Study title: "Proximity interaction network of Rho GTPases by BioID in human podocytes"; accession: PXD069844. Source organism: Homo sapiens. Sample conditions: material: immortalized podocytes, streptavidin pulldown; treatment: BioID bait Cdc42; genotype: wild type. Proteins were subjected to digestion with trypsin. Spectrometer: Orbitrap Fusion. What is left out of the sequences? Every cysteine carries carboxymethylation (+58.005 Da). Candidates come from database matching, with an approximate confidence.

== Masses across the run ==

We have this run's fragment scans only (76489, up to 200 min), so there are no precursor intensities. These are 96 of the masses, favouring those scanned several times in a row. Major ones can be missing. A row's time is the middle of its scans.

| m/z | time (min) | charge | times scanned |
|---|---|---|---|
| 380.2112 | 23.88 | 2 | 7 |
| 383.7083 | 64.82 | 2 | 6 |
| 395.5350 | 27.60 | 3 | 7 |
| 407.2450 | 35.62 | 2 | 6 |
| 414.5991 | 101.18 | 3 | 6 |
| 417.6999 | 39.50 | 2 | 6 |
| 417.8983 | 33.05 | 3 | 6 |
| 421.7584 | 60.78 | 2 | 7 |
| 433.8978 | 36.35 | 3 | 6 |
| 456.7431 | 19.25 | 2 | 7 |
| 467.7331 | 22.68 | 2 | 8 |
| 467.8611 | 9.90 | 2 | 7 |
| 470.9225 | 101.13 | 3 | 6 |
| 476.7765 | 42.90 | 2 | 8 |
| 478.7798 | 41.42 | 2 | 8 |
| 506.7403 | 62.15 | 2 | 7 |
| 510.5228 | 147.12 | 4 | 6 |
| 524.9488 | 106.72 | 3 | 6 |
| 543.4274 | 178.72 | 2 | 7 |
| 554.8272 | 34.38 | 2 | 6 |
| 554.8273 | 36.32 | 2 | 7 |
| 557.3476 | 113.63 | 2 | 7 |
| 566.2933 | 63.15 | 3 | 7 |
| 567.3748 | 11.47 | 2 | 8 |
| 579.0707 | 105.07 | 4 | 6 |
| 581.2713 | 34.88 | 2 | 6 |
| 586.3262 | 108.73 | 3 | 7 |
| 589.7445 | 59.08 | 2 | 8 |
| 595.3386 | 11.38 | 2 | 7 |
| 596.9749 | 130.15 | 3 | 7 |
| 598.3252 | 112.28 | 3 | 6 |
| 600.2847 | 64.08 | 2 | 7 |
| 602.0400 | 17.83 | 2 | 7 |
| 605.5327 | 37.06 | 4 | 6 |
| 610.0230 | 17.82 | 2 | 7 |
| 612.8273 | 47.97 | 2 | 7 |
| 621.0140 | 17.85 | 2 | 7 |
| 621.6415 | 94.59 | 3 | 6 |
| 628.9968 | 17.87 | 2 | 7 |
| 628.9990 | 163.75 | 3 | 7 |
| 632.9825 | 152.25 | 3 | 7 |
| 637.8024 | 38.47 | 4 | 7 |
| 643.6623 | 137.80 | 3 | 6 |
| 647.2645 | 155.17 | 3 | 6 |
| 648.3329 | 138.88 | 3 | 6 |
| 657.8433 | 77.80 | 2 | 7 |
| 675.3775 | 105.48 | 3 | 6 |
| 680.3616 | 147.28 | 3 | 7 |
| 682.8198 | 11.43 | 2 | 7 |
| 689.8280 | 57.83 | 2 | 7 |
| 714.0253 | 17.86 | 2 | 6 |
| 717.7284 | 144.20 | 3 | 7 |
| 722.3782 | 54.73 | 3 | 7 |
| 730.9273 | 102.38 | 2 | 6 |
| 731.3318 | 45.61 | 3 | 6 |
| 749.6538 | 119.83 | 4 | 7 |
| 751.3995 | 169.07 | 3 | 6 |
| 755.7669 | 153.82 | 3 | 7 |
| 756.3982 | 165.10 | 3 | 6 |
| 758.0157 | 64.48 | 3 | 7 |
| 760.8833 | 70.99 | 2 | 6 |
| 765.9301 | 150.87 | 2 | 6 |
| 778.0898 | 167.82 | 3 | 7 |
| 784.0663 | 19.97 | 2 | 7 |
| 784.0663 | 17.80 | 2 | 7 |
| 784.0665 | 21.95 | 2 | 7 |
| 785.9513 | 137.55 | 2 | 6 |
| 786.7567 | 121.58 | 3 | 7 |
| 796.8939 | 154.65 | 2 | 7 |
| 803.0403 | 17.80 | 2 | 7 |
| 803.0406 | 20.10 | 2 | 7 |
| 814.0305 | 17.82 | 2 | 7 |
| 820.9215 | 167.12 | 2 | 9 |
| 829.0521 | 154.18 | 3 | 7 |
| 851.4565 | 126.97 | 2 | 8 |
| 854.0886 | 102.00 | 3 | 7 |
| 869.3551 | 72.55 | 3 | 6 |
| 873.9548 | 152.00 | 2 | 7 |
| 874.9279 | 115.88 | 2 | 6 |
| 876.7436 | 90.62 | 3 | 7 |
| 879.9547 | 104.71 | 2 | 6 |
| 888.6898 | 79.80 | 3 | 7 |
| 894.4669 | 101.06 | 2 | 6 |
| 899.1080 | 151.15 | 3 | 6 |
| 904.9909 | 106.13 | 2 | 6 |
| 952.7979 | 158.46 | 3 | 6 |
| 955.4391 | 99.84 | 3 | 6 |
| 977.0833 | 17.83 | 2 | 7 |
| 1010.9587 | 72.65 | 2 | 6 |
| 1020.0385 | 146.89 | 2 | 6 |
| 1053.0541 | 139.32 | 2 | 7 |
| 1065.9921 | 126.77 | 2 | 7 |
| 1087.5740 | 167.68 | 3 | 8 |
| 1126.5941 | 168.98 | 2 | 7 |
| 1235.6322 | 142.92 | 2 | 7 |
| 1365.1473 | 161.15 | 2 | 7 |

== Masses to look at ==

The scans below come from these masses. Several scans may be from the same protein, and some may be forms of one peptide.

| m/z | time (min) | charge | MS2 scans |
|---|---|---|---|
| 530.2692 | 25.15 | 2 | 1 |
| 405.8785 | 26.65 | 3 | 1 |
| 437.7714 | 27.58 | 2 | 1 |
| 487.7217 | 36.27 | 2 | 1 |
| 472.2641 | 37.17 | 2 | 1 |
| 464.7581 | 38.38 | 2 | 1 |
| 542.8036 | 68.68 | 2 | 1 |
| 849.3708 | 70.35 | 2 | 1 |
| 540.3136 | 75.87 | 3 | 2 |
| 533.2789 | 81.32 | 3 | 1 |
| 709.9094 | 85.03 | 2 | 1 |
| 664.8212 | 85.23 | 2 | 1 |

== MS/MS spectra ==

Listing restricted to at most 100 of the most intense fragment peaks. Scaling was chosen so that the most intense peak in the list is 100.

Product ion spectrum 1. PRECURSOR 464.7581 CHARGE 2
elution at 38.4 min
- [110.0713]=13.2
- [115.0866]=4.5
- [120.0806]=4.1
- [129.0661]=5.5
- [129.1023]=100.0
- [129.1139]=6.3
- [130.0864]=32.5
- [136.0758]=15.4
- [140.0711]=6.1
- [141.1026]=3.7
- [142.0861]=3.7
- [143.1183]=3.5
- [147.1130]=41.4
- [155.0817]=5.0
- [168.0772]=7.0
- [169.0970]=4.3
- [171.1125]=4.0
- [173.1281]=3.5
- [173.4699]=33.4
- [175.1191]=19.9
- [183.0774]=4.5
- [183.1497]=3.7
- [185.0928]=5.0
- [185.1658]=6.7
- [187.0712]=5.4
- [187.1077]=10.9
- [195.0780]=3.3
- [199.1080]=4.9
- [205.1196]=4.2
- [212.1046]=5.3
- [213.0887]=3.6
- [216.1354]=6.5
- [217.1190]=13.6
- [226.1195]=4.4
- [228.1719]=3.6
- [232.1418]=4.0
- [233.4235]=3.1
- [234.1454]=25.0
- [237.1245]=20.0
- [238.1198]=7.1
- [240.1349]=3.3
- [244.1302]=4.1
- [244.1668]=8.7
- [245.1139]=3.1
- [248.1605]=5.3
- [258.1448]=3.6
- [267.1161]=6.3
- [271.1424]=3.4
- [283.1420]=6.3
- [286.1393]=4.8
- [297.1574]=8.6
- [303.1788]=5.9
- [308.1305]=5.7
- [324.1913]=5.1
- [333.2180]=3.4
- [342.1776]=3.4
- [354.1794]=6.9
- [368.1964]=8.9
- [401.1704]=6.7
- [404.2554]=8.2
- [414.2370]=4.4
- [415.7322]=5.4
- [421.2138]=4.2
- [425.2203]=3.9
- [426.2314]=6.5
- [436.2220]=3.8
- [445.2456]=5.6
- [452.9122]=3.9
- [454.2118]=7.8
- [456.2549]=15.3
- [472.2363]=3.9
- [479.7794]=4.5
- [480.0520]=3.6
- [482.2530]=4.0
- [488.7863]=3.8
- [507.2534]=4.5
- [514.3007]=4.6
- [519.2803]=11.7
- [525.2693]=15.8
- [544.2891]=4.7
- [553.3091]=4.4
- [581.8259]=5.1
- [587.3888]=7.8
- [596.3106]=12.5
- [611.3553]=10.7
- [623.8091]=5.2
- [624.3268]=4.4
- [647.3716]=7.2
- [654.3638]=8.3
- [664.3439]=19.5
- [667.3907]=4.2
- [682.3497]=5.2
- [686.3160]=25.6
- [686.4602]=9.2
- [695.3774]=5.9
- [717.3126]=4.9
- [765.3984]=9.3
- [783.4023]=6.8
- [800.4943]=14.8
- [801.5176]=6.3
Proposed sequence: (pyro)-QAVKDAVSK
Certainty: 99%
Also possible: none close
What each peak is:
129.1023  y_1-H2O
130.0864  y_1-NH3
147.1130  y_1
155.0817  a_2
183.0774  b_2
216.1354  y_2-H2O
217.1190  y_2-NH3
234.1454  y_2
240.1349  int AVS-H2O
258.1448  int AVS
286.1393  int DAV
324.1913  y_6²⁺
333.2180  y_3
404.2554  y_4
414.2370  int AVKD
456.2549  parent-NH3²⁺
507.2534  b_5-H2O
519.2803  y_5
525.2693  b_5
596.3106  b_6
647.3716  y_6
695.3774  b_7

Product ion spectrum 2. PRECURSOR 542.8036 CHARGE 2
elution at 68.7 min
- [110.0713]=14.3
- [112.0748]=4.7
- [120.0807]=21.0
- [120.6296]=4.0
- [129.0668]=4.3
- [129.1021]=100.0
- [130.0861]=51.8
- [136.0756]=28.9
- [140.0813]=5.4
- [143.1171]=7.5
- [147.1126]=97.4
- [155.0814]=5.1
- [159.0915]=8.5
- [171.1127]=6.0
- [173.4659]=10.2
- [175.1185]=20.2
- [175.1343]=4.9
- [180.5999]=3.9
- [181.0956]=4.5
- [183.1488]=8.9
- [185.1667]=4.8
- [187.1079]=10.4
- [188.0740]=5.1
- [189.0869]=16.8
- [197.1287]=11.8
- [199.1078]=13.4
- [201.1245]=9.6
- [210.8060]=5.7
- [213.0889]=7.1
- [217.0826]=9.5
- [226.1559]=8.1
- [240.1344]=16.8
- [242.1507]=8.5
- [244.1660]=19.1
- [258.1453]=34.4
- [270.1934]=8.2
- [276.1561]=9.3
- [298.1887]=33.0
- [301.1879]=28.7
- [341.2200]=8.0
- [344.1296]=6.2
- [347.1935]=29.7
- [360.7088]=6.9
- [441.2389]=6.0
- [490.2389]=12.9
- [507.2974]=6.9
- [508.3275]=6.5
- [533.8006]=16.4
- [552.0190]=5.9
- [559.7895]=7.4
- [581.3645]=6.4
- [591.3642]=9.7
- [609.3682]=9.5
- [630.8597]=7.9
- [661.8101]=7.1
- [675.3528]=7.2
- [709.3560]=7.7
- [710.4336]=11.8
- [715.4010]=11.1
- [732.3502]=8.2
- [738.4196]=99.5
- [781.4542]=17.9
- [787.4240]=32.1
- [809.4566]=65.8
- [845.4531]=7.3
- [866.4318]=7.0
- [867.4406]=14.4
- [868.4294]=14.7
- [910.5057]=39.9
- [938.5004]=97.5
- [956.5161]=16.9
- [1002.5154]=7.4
Proposed sequence: (fo)-IRPLTEAEK
Certainty: 80%
Also possible: something unlisted - 20%
What each peak is:
129.1021  y_1-H2O
130.0861  y_1-NH3
147.1126  y_1
258.1453  y_2-H2O
270.1934  a_2
276.1561  y_2
298.1887  b_2
347.1935  y_3
360.7088  b_6-H2O²⁺
441.2389  int PLTE
508.3275  b_4
533.8006  parent-H2O²⁺
591.3642  b_5-H2O
609.3682  b_5
738.4196  b_6
787.4240  y_7
809.4566  b_7
910.5057  a_8
938.5004  b_8

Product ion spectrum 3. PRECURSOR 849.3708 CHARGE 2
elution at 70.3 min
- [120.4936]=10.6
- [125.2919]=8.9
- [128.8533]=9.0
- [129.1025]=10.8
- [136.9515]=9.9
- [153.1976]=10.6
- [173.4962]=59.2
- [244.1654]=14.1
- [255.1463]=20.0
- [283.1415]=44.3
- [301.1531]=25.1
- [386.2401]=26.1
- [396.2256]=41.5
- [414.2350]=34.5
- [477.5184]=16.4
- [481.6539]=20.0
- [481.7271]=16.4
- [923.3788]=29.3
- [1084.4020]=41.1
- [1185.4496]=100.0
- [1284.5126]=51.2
Proposed sequence: GGSVLVTCSTSCDQPK
Certainty: 90%
Also possible: none close
What each peak is:
129.1025  y_1-H2O
244.1654  y_2
283.1415  b_4-H2O
301.1531  b_4
386.2401  a_5
396.2256  b_5-H2O
414.2350  b_5
923.3788  y_8
1084.4020  y_9
1185.4496  y_10
1284.5126  y_11

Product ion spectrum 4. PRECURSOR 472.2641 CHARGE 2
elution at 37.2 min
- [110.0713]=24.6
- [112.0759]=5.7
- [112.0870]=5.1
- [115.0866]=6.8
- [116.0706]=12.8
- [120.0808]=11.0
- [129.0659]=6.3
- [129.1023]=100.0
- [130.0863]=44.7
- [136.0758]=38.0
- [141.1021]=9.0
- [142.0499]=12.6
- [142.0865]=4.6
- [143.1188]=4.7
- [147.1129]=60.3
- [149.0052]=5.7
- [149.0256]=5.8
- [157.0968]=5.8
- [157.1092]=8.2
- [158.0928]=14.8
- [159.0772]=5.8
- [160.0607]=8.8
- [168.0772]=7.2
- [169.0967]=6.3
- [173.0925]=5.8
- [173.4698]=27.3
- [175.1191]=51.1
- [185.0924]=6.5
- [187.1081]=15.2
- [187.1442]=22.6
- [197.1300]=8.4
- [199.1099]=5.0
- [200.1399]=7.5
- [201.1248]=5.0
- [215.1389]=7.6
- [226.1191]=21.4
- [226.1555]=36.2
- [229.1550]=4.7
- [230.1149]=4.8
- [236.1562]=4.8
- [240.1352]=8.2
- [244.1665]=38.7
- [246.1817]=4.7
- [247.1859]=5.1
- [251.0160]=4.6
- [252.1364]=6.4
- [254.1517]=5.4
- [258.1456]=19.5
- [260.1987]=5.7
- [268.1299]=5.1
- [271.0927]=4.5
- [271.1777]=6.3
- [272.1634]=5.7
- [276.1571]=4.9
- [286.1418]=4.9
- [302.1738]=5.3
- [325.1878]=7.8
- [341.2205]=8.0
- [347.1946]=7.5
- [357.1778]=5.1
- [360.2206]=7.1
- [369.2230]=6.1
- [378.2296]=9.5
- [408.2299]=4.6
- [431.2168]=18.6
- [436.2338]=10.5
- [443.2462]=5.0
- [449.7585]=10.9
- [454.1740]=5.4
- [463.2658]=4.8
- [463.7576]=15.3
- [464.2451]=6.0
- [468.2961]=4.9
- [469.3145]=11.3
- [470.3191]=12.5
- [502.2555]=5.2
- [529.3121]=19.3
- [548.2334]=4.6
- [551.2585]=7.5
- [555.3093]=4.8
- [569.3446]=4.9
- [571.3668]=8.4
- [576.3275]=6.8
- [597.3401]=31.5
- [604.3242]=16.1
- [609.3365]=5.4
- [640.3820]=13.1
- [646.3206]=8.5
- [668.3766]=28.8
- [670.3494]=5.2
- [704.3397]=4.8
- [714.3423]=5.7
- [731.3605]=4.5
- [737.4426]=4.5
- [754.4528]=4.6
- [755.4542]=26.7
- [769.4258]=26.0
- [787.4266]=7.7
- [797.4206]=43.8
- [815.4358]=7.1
Proposed sequence: RPLTEAEK
Certainty: 98%
Also possible: none close
What each peak is:
112.0870  R-NH3 immonium
129.1023  y_1-H2O
130.0863  y_1-NH3
147.1129  y_1
258.1456  y_2-H2O
276.1571  y_2
347.1946  y_3
463.2658  parent-H2O²⁺
463.7576  parent-NH3²⁺
468.2961  b_4
569.3446  a_5
597.3401  b_5
640.3820  a_6
668.3766  b_6
769.4258  a_7
787.4266  y_7
797.4206  b_7

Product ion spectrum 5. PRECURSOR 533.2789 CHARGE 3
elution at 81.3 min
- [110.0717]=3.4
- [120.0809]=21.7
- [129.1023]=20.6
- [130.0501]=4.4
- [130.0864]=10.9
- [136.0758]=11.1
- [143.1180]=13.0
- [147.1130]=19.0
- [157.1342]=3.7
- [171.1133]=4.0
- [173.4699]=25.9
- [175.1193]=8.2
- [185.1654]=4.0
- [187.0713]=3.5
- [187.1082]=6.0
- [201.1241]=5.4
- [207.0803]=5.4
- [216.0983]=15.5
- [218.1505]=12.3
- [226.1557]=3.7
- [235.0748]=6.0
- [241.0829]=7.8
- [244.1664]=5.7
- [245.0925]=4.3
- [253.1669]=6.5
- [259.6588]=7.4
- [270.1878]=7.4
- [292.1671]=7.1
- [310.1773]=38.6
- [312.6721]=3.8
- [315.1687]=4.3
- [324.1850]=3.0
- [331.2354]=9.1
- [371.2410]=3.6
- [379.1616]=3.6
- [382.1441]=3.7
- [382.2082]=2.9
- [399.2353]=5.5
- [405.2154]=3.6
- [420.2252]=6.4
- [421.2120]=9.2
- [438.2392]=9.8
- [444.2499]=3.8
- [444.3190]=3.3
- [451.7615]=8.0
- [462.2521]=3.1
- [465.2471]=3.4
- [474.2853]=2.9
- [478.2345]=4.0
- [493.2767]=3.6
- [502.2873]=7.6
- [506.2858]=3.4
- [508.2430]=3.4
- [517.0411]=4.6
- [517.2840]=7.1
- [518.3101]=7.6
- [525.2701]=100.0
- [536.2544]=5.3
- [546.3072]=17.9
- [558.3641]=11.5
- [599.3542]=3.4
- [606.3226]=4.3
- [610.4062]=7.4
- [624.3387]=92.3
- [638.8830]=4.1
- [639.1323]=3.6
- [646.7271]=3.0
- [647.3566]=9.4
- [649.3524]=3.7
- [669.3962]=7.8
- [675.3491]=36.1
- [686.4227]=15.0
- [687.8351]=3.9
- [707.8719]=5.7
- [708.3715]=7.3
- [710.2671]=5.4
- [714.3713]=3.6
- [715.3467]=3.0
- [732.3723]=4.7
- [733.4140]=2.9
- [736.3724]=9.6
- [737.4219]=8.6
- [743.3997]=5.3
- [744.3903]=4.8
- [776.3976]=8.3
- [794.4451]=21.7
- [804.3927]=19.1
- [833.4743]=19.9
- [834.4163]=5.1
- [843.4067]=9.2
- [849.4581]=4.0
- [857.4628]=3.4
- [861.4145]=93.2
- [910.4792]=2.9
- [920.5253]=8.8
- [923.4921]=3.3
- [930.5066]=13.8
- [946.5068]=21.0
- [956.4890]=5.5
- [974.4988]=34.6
Proposed sequence: LREFEEGLVSQYK
Certainty: 99%
Also possible: none close
What each peak is:
120.0809  F immonium
129.1023  y_1-H2O
130.0864  y_1-NH3
136.0758  Y immonium
143.1180  int GL-CO
147.1130  y_1
171.1133  int GL
187.0713  int EG
187.1082  int VS
216.0983  int SQ
253.1669  b_2-NH3
292.1671  y_2-H2O
310.1773  y_2
312.6721  y_5²⁺
315.1687  int VSQ
371.2410  a_3
379.1616  int SQY
382.2082  b_3-NH3
399.2353  b_3
420.2252  y_3-H2O
421.2120  y_3-NH3
438.2392  y_3
462.2521  y_8²⁺
478.2345  int VSQY
508.2430  y_4-NH3
518.3101  a_4
525.2701  y_4
546.3072  b_4
606.3226  y_5-H2O
624.3387  y_5
647.3566  a_5
675.3491  b_5
737.4219  y_6
776.3976  a_6
794.4451  y_7
804.3927  b_6
843.4067  b_7-H2O
861.4145  b_7
923.4921  y_8
946.5068  a_8
956.4890  b_8-H2O
974.4988  b_8

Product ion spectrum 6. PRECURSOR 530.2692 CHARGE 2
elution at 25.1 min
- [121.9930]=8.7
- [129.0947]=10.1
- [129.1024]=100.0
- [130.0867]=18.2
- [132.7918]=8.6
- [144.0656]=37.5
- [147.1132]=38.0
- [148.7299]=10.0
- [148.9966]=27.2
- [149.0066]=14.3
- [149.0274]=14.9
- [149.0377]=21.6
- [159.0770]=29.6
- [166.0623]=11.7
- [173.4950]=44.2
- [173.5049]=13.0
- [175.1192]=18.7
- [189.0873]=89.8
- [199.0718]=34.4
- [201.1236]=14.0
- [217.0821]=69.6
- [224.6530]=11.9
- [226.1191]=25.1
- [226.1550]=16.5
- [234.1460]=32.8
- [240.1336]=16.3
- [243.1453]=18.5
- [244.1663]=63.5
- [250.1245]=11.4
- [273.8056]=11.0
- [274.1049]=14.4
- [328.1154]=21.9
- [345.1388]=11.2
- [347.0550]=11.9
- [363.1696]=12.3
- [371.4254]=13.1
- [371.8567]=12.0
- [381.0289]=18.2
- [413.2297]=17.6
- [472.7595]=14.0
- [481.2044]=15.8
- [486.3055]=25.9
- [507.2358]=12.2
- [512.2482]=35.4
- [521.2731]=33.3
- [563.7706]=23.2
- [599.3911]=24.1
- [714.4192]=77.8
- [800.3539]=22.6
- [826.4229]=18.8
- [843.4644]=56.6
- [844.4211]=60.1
Proposed sequence: DTEDINKPK
Certainty: 99%
Also possible: none close
What each peak is:
129.1024  y_1-H2O
130.0867  y_1-NH3
147.1132  y_1
189.0873  a_2
199.0718  b_2-H2O
217.0821  b_2
226.1550  y_2-H2O
243.1453  int NK
244.1663  y_2
328.1154  b_3-H2O
413.2297  y_7-H2O²⁺
472.7595  y_8²⁺
486.3055  y_4
521.2731  parent-H2O²⁺
599.3911  y_5
714.4192  y_6
826.4229  y_7-NH3
843.4644  y_7

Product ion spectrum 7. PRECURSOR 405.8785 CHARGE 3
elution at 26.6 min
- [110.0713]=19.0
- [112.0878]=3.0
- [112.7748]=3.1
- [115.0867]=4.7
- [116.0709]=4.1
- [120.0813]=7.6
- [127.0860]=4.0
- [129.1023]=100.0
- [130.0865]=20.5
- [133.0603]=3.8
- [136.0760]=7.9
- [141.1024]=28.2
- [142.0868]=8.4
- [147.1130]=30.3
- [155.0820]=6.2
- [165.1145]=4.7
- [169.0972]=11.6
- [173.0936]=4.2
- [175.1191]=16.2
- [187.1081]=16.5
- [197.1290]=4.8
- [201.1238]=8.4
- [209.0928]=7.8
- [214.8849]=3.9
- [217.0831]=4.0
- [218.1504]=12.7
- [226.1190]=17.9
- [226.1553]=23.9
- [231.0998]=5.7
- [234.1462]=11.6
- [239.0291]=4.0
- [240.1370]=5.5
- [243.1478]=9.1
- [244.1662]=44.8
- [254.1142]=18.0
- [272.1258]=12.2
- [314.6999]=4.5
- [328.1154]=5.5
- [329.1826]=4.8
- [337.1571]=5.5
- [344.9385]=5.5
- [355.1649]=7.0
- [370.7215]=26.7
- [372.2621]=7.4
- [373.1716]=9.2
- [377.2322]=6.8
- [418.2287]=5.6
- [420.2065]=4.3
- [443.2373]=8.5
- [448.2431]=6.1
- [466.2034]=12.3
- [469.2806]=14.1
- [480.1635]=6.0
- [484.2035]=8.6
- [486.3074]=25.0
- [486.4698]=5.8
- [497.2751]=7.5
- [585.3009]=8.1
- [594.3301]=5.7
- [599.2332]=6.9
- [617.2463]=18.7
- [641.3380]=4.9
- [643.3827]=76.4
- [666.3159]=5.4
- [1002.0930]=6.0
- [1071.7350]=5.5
Against scan 6, this peptide measures about 156.09 Da heavier. Shared peaks include that scan's y_1, y_2 and y_4. Moved by the same mass: that scan's b_2 to 373.1716 (b_3 here).
Proposed sequence: (fo)-KDTEDINKPK
Certainty: 85%
Also possible: something unlisted - 15%
What each peak is:
129.1023  a_1
130.0865  y_1-NH3
147.1130  y_1
226.1553  y_2-H2O
244.1662  y_2
254.1142  b_2-H2O
272.1258  b_2
355.1649  b_3-H2O
372.2621  y_3
373.1716  b_3
469.2806  y_4-NH3
484.2035  b_4-H2O
486.3074  y_4
599.2332  b_5-H2O
617.2463  b_5

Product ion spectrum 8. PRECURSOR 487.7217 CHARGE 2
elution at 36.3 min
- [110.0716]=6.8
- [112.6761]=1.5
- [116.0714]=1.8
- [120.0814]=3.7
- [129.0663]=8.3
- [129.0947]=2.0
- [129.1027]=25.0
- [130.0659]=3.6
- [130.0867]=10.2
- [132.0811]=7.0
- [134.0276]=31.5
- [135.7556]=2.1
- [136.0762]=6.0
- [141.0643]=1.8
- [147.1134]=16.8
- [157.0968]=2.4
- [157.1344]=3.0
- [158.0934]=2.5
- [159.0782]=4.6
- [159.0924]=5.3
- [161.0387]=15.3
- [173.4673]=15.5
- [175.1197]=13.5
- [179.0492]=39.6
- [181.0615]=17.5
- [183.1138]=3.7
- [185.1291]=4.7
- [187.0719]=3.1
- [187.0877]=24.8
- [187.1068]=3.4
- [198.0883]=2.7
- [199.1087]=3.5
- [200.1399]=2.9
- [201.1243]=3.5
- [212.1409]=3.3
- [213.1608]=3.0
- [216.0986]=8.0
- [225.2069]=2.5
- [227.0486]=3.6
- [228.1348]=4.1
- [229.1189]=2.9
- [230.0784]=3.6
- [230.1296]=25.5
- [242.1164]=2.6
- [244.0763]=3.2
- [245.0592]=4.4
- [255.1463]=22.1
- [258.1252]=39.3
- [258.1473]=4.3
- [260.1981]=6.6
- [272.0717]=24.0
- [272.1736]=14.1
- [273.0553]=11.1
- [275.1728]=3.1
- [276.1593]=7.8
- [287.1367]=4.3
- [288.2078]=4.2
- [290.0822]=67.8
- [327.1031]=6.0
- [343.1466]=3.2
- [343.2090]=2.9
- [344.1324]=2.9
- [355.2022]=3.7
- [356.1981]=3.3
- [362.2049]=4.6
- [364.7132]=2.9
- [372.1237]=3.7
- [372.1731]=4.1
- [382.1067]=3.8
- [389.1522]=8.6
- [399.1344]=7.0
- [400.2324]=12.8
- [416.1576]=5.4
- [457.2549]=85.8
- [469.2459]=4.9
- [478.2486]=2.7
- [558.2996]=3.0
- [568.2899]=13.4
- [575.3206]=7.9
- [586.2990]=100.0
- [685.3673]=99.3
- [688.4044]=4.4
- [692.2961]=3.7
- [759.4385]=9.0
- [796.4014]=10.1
Proposed sequence: CQVEGGAPR
Certainty: 99%
Also possible: none close
What each peak is:
129.0663  int GA
134.0276  a_1
158.0934  y_1-NH3
159.0782  int EG-CO
175.1197  y_1
187.0719  int EG
200.1399  int QV-CO
201.1243  int VE-CO
228.1348  int QV
229.1189  int VE
255.1463  y_2-NH3
272.0717  b_2-H2O
272.1736  y_2
273.0553  b_2-NH3
290.0822  b_2
343.2090  y_3
372.1237  b_3-NH3
389.1522  b_3
400.2324  y_4
457.2549  y_5
568.2899  y_6-H2O
586.2990  y_6
685.3673  y_7
796.4014  y_8-NH3

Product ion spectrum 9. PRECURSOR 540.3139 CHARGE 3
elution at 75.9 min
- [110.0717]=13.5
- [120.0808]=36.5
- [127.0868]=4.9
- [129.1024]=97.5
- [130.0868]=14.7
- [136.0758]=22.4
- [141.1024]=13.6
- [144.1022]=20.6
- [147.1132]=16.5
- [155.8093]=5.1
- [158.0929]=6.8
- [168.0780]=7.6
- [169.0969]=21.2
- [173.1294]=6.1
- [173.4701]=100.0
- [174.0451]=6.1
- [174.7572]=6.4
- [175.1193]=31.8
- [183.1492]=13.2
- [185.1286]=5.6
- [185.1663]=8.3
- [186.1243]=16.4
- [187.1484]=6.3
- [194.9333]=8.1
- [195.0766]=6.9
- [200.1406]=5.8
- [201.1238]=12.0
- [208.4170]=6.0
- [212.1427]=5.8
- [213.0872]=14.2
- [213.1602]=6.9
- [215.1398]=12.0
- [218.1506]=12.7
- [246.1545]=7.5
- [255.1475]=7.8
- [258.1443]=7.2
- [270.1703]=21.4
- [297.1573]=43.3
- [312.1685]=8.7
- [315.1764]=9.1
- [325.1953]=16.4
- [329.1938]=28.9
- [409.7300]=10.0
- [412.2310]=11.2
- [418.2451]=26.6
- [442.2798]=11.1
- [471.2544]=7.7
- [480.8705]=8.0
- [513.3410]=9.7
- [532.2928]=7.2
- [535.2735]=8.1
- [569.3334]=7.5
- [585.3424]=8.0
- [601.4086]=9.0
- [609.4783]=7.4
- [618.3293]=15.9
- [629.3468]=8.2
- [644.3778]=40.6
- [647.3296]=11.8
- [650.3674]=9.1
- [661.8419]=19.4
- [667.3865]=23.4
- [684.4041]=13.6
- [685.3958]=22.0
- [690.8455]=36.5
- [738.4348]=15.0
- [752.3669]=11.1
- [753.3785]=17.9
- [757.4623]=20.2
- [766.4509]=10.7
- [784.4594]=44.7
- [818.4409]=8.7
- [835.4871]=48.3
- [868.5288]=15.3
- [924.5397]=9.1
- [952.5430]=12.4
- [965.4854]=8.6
Proposed sequence: AKVTLN(deam)GVPAQPLGPR
Certainty: 95%
Also possible: none close
What each peak is:
141.1024  b_3-H2O²⁺
158.0929  y_1-NH3
175.1193  y_1
200.1406  b_2
255.1475  y_2-NH3
270.1703  y_5²⁺
297.1573  int PAQ
312.1685  y_3-NH3
329.1938  y_3
409.7300  y_8-NH3²⁺
418.2451  y_8²⁺
442.2798  y_4
513.3410  b_5
532.2928  b_11-NH3²⁺
650.3674  y_6-NH3
667.3865  y_6
685.3958  b_7
738.4348  y_7
766.4509  b_8-H2O
784.4594  b_8
818.4409  y_8-NH3
835.4871  y_8
952.5430  b_10

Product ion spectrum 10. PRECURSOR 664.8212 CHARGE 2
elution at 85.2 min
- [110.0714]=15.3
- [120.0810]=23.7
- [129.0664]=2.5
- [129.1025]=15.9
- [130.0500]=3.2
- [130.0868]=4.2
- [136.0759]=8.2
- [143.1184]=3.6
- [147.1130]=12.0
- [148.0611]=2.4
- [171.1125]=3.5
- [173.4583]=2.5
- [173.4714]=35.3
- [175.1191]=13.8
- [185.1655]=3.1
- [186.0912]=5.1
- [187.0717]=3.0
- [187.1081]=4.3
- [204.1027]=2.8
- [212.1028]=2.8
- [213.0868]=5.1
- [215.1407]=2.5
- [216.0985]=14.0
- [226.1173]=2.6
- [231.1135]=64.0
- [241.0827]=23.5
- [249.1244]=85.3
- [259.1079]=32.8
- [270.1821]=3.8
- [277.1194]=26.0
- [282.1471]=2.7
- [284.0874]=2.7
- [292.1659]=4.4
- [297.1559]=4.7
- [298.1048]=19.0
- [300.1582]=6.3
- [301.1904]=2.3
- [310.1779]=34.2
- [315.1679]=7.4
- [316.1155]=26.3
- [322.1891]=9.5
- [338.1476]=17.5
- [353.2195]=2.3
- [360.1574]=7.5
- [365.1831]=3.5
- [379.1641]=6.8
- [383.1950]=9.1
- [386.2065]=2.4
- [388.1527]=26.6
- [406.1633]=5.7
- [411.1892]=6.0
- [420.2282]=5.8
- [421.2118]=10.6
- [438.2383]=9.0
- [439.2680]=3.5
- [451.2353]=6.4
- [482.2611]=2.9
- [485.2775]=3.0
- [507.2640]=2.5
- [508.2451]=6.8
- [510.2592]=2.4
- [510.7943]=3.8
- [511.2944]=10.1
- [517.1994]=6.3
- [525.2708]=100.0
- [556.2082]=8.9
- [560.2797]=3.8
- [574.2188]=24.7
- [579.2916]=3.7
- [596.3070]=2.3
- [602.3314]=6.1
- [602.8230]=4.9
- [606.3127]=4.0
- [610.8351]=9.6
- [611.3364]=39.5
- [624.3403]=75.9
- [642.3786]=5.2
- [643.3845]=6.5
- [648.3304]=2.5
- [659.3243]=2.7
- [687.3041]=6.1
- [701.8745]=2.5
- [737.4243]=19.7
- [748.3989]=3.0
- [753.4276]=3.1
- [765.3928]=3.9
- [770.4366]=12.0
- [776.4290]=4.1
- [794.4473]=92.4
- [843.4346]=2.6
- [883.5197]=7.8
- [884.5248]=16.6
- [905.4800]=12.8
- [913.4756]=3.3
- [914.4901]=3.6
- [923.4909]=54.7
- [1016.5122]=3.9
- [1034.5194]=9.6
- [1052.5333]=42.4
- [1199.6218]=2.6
Against scan 5, this peptide measures about 269.19 Da lighter. Recurring here: that scan's y_1, y_2, y_3, y_4, y_5, y_6, y_7 and y_8. Shifted by that mass: that scan's b_4 to 277.1194 (b_2 here), b_5 to 406.1633 (b_3 here).
Proposed sequence: EFEEGLVSQYK
Certainty: 99%
Also possible: none close
What each peak is:
120.0810  F immonium
129.1025  y_1-H2O
130.0868  y_1-NH3
136.0759  Y immonium
143.1184  int GL-CO
147.1130  y_1
171.1125  int GL
187.0717  int EG
187.1081  int VS
216.0985  int SQ
249.1244  a_2
259.1079  b_2-H2O
270.1821  int GLV
277.1194  b_2
282.1471  int EGL-H2O
292.1659  y_2-H2O
297.1559  int VSQ-H2O
298.1048  int EEG-H2O
300.1582  int EGL
310.1779  y_2
315.1679  int VSQ
316.1155  int EEG
379.1641  int SQY
388.1527  b_3-H2O
406.1633  b_3
420.2282  y_3-H2O
421.2118  y_3-NH3
438.2383  y_3
507.2640  y_4-H2O
508.2451  y_4-NH3
517.1994  b_4-H2O
525.2708  y_4
574.2188  b_5-H2O
624.3403  y_5
687.3041  b_6-H2O
737.4243  y_6
776.4290  y_7-H2O
794.4473  y_7
905.4800  y_8-H2O
923.4909  y_8
1034.5194  y_9-H2O
1052.5333  y_9

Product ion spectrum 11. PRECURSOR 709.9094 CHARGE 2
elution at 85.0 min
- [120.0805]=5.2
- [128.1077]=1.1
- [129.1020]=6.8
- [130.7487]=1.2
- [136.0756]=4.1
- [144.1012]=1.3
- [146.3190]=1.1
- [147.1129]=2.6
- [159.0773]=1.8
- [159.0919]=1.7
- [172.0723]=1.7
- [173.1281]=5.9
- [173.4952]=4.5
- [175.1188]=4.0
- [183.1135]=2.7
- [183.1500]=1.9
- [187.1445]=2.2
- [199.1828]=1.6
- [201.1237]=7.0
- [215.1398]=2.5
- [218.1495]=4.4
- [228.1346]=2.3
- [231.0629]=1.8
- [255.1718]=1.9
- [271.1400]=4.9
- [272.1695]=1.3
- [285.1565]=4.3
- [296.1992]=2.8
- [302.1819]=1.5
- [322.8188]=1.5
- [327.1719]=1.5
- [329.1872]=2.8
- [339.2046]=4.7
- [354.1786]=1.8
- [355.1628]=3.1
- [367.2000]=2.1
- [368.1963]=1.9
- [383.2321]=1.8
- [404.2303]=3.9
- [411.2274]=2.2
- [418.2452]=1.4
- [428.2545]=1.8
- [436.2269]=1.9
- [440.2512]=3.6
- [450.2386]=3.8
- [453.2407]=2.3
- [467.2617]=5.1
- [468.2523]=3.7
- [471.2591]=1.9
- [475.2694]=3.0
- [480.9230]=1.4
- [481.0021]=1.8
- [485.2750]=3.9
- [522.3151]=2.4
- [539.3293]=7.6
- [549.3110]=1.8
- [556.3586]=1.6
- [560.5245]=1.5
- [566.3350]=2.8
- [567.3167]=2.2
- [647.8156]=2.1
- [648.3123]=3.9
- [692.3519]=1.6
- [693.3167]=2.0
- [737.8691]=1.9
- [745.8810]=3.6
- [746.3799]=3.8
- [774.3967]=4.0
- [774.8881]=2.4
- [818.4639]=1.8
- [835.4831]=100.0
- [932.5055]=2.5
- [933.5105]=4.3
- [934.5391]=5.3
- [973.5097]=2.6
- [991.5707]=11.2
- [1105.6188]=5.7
Relative to scan 9, this peptide measures about 200.12 Da lighter. Recurring here: scan 9's y_1, y_3, y_8 and y_8²⁺. Moved by the same mass: scan 9's b_7 to 485.2750 (b_5 here).
Proposed sequence: VTLNGVPAQPLGPR
Certainty: 99%
Also possible: none close
What each peak is:
172.0723  int NG
173.1281  a_2
175.1188  y_1
183.1135  b_2-H2O
187.1445  int TL-CO
201.1237  b_2
215.1398  int TL
228.1346  int LN
271.1400  int NGV
272.1695  y_2
285.1565  int LNG
296.1992  b_3-H2O
329.1872  y_3
339.2046  int QPL
368.1963  int NGVP
411.2274  b_4-NH3
418.2452  y_8²⁺
428.2545  b_4
467.2617  b_5-H2O
468.2523  b_5-NH3
485.2750  b_5
539.3293  y_5
566.3350  b_6-H2O
567.3167  b_6-NH3
818.4639  y_8-NH3
835.4831  y_8
934.5391  y_9
991.5707  y_10
1105.6188  y_11

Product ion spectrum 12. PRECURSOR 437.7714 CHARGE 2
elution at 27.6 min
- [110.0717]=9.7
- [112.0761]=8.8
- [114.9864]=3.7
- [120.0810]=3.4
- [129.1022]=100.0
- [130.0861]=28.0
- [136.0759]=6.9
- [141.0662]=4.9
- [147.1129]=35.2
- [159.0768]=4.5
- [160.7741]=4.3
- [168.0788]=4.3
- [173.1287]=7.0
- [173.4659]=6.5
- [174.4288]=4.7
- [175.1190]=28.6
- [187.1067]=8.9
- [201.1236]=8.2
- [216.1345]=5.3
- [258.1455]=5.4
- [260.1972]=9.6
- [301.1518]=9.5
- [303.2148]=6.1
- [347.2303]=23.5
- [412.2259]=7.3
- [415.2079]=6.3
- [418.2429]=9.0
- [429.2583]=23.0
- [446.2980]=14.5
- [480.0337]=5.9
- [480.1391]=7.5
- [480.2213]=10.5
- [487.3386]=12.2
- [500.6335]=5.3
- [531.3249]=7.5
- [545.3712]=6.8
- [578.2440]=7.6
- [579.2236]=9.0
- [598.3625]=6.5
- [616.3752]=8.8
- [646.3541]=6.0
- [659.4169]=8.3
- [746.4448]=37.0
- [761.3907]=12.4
Proposed sequence: KSNVVSLK
Certainty: 99%
Also possible: none close
What each peak is:
129.1022  y_1-H2O
130.0861  y_1-NH3
147.1129  y_1
216.1345  b_2
260.1972  y_2
301.1518  int SNV
347.2303  y_3
412.2259  b_4-NH3
429.2583  parent-NH3²⁺
446.2980  y_4
545.3712  y_5
659.4169  y_6
746.4448  y_7

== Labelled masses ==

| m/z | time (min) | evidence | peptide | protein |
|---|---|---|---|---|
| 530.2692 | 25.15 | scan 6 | DTEDINKPK | NOC3L |
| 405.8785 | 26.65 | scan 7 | (fo)-KDTEDINKPK | NOC3L |
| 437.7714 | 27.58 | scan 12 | KSNVVSLK | NOC3L |
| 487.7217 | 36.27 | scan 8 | CQVEGGAPR | ICAM1 |
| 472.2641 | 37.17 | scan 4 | RPLTEAEK | NOC3L |
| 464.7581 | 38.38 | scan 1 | (pyro)-QAVKDAVSK | NOC3L |
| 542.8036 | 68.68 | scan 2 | (fo)-IRPLTEAEK (uncertain) | NOC3L, if the peptide is right |
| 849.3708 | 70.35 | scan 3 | GGSVLVTCSTSCDQPK | ICAM1 |
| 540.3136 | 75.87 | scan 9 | AKVTLN(deam)GVPAQPLGPR | ICAM1 |
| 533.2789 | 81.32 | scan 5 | LREFEEGLVSQYK | NOC3L |
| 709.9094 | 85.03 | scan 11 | VTLNGVPAQPLGPR | ICAM1 |
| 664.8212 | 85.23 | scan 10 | EFEEGLVSQYK | NOC3L |

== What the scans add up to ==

- Scans 1, 4, 5, 6, 7, 10 and 12: 7 peptides of Nucleolar complex protein 3 homolog (NOC3L, Q8WTT2). These scans cover residues 51-59, 276-283, 294-306, 326-333 and 436-445 of its 800 residues. Scan 2 may belong here too.
- Scans 3, 8, 9 and 11: 4 peptides of Intercellular adhesion molecule 1 (ICAM1, P05362). These scans cover residues 41-56, 135-143 and 338-353 of its 532 residues.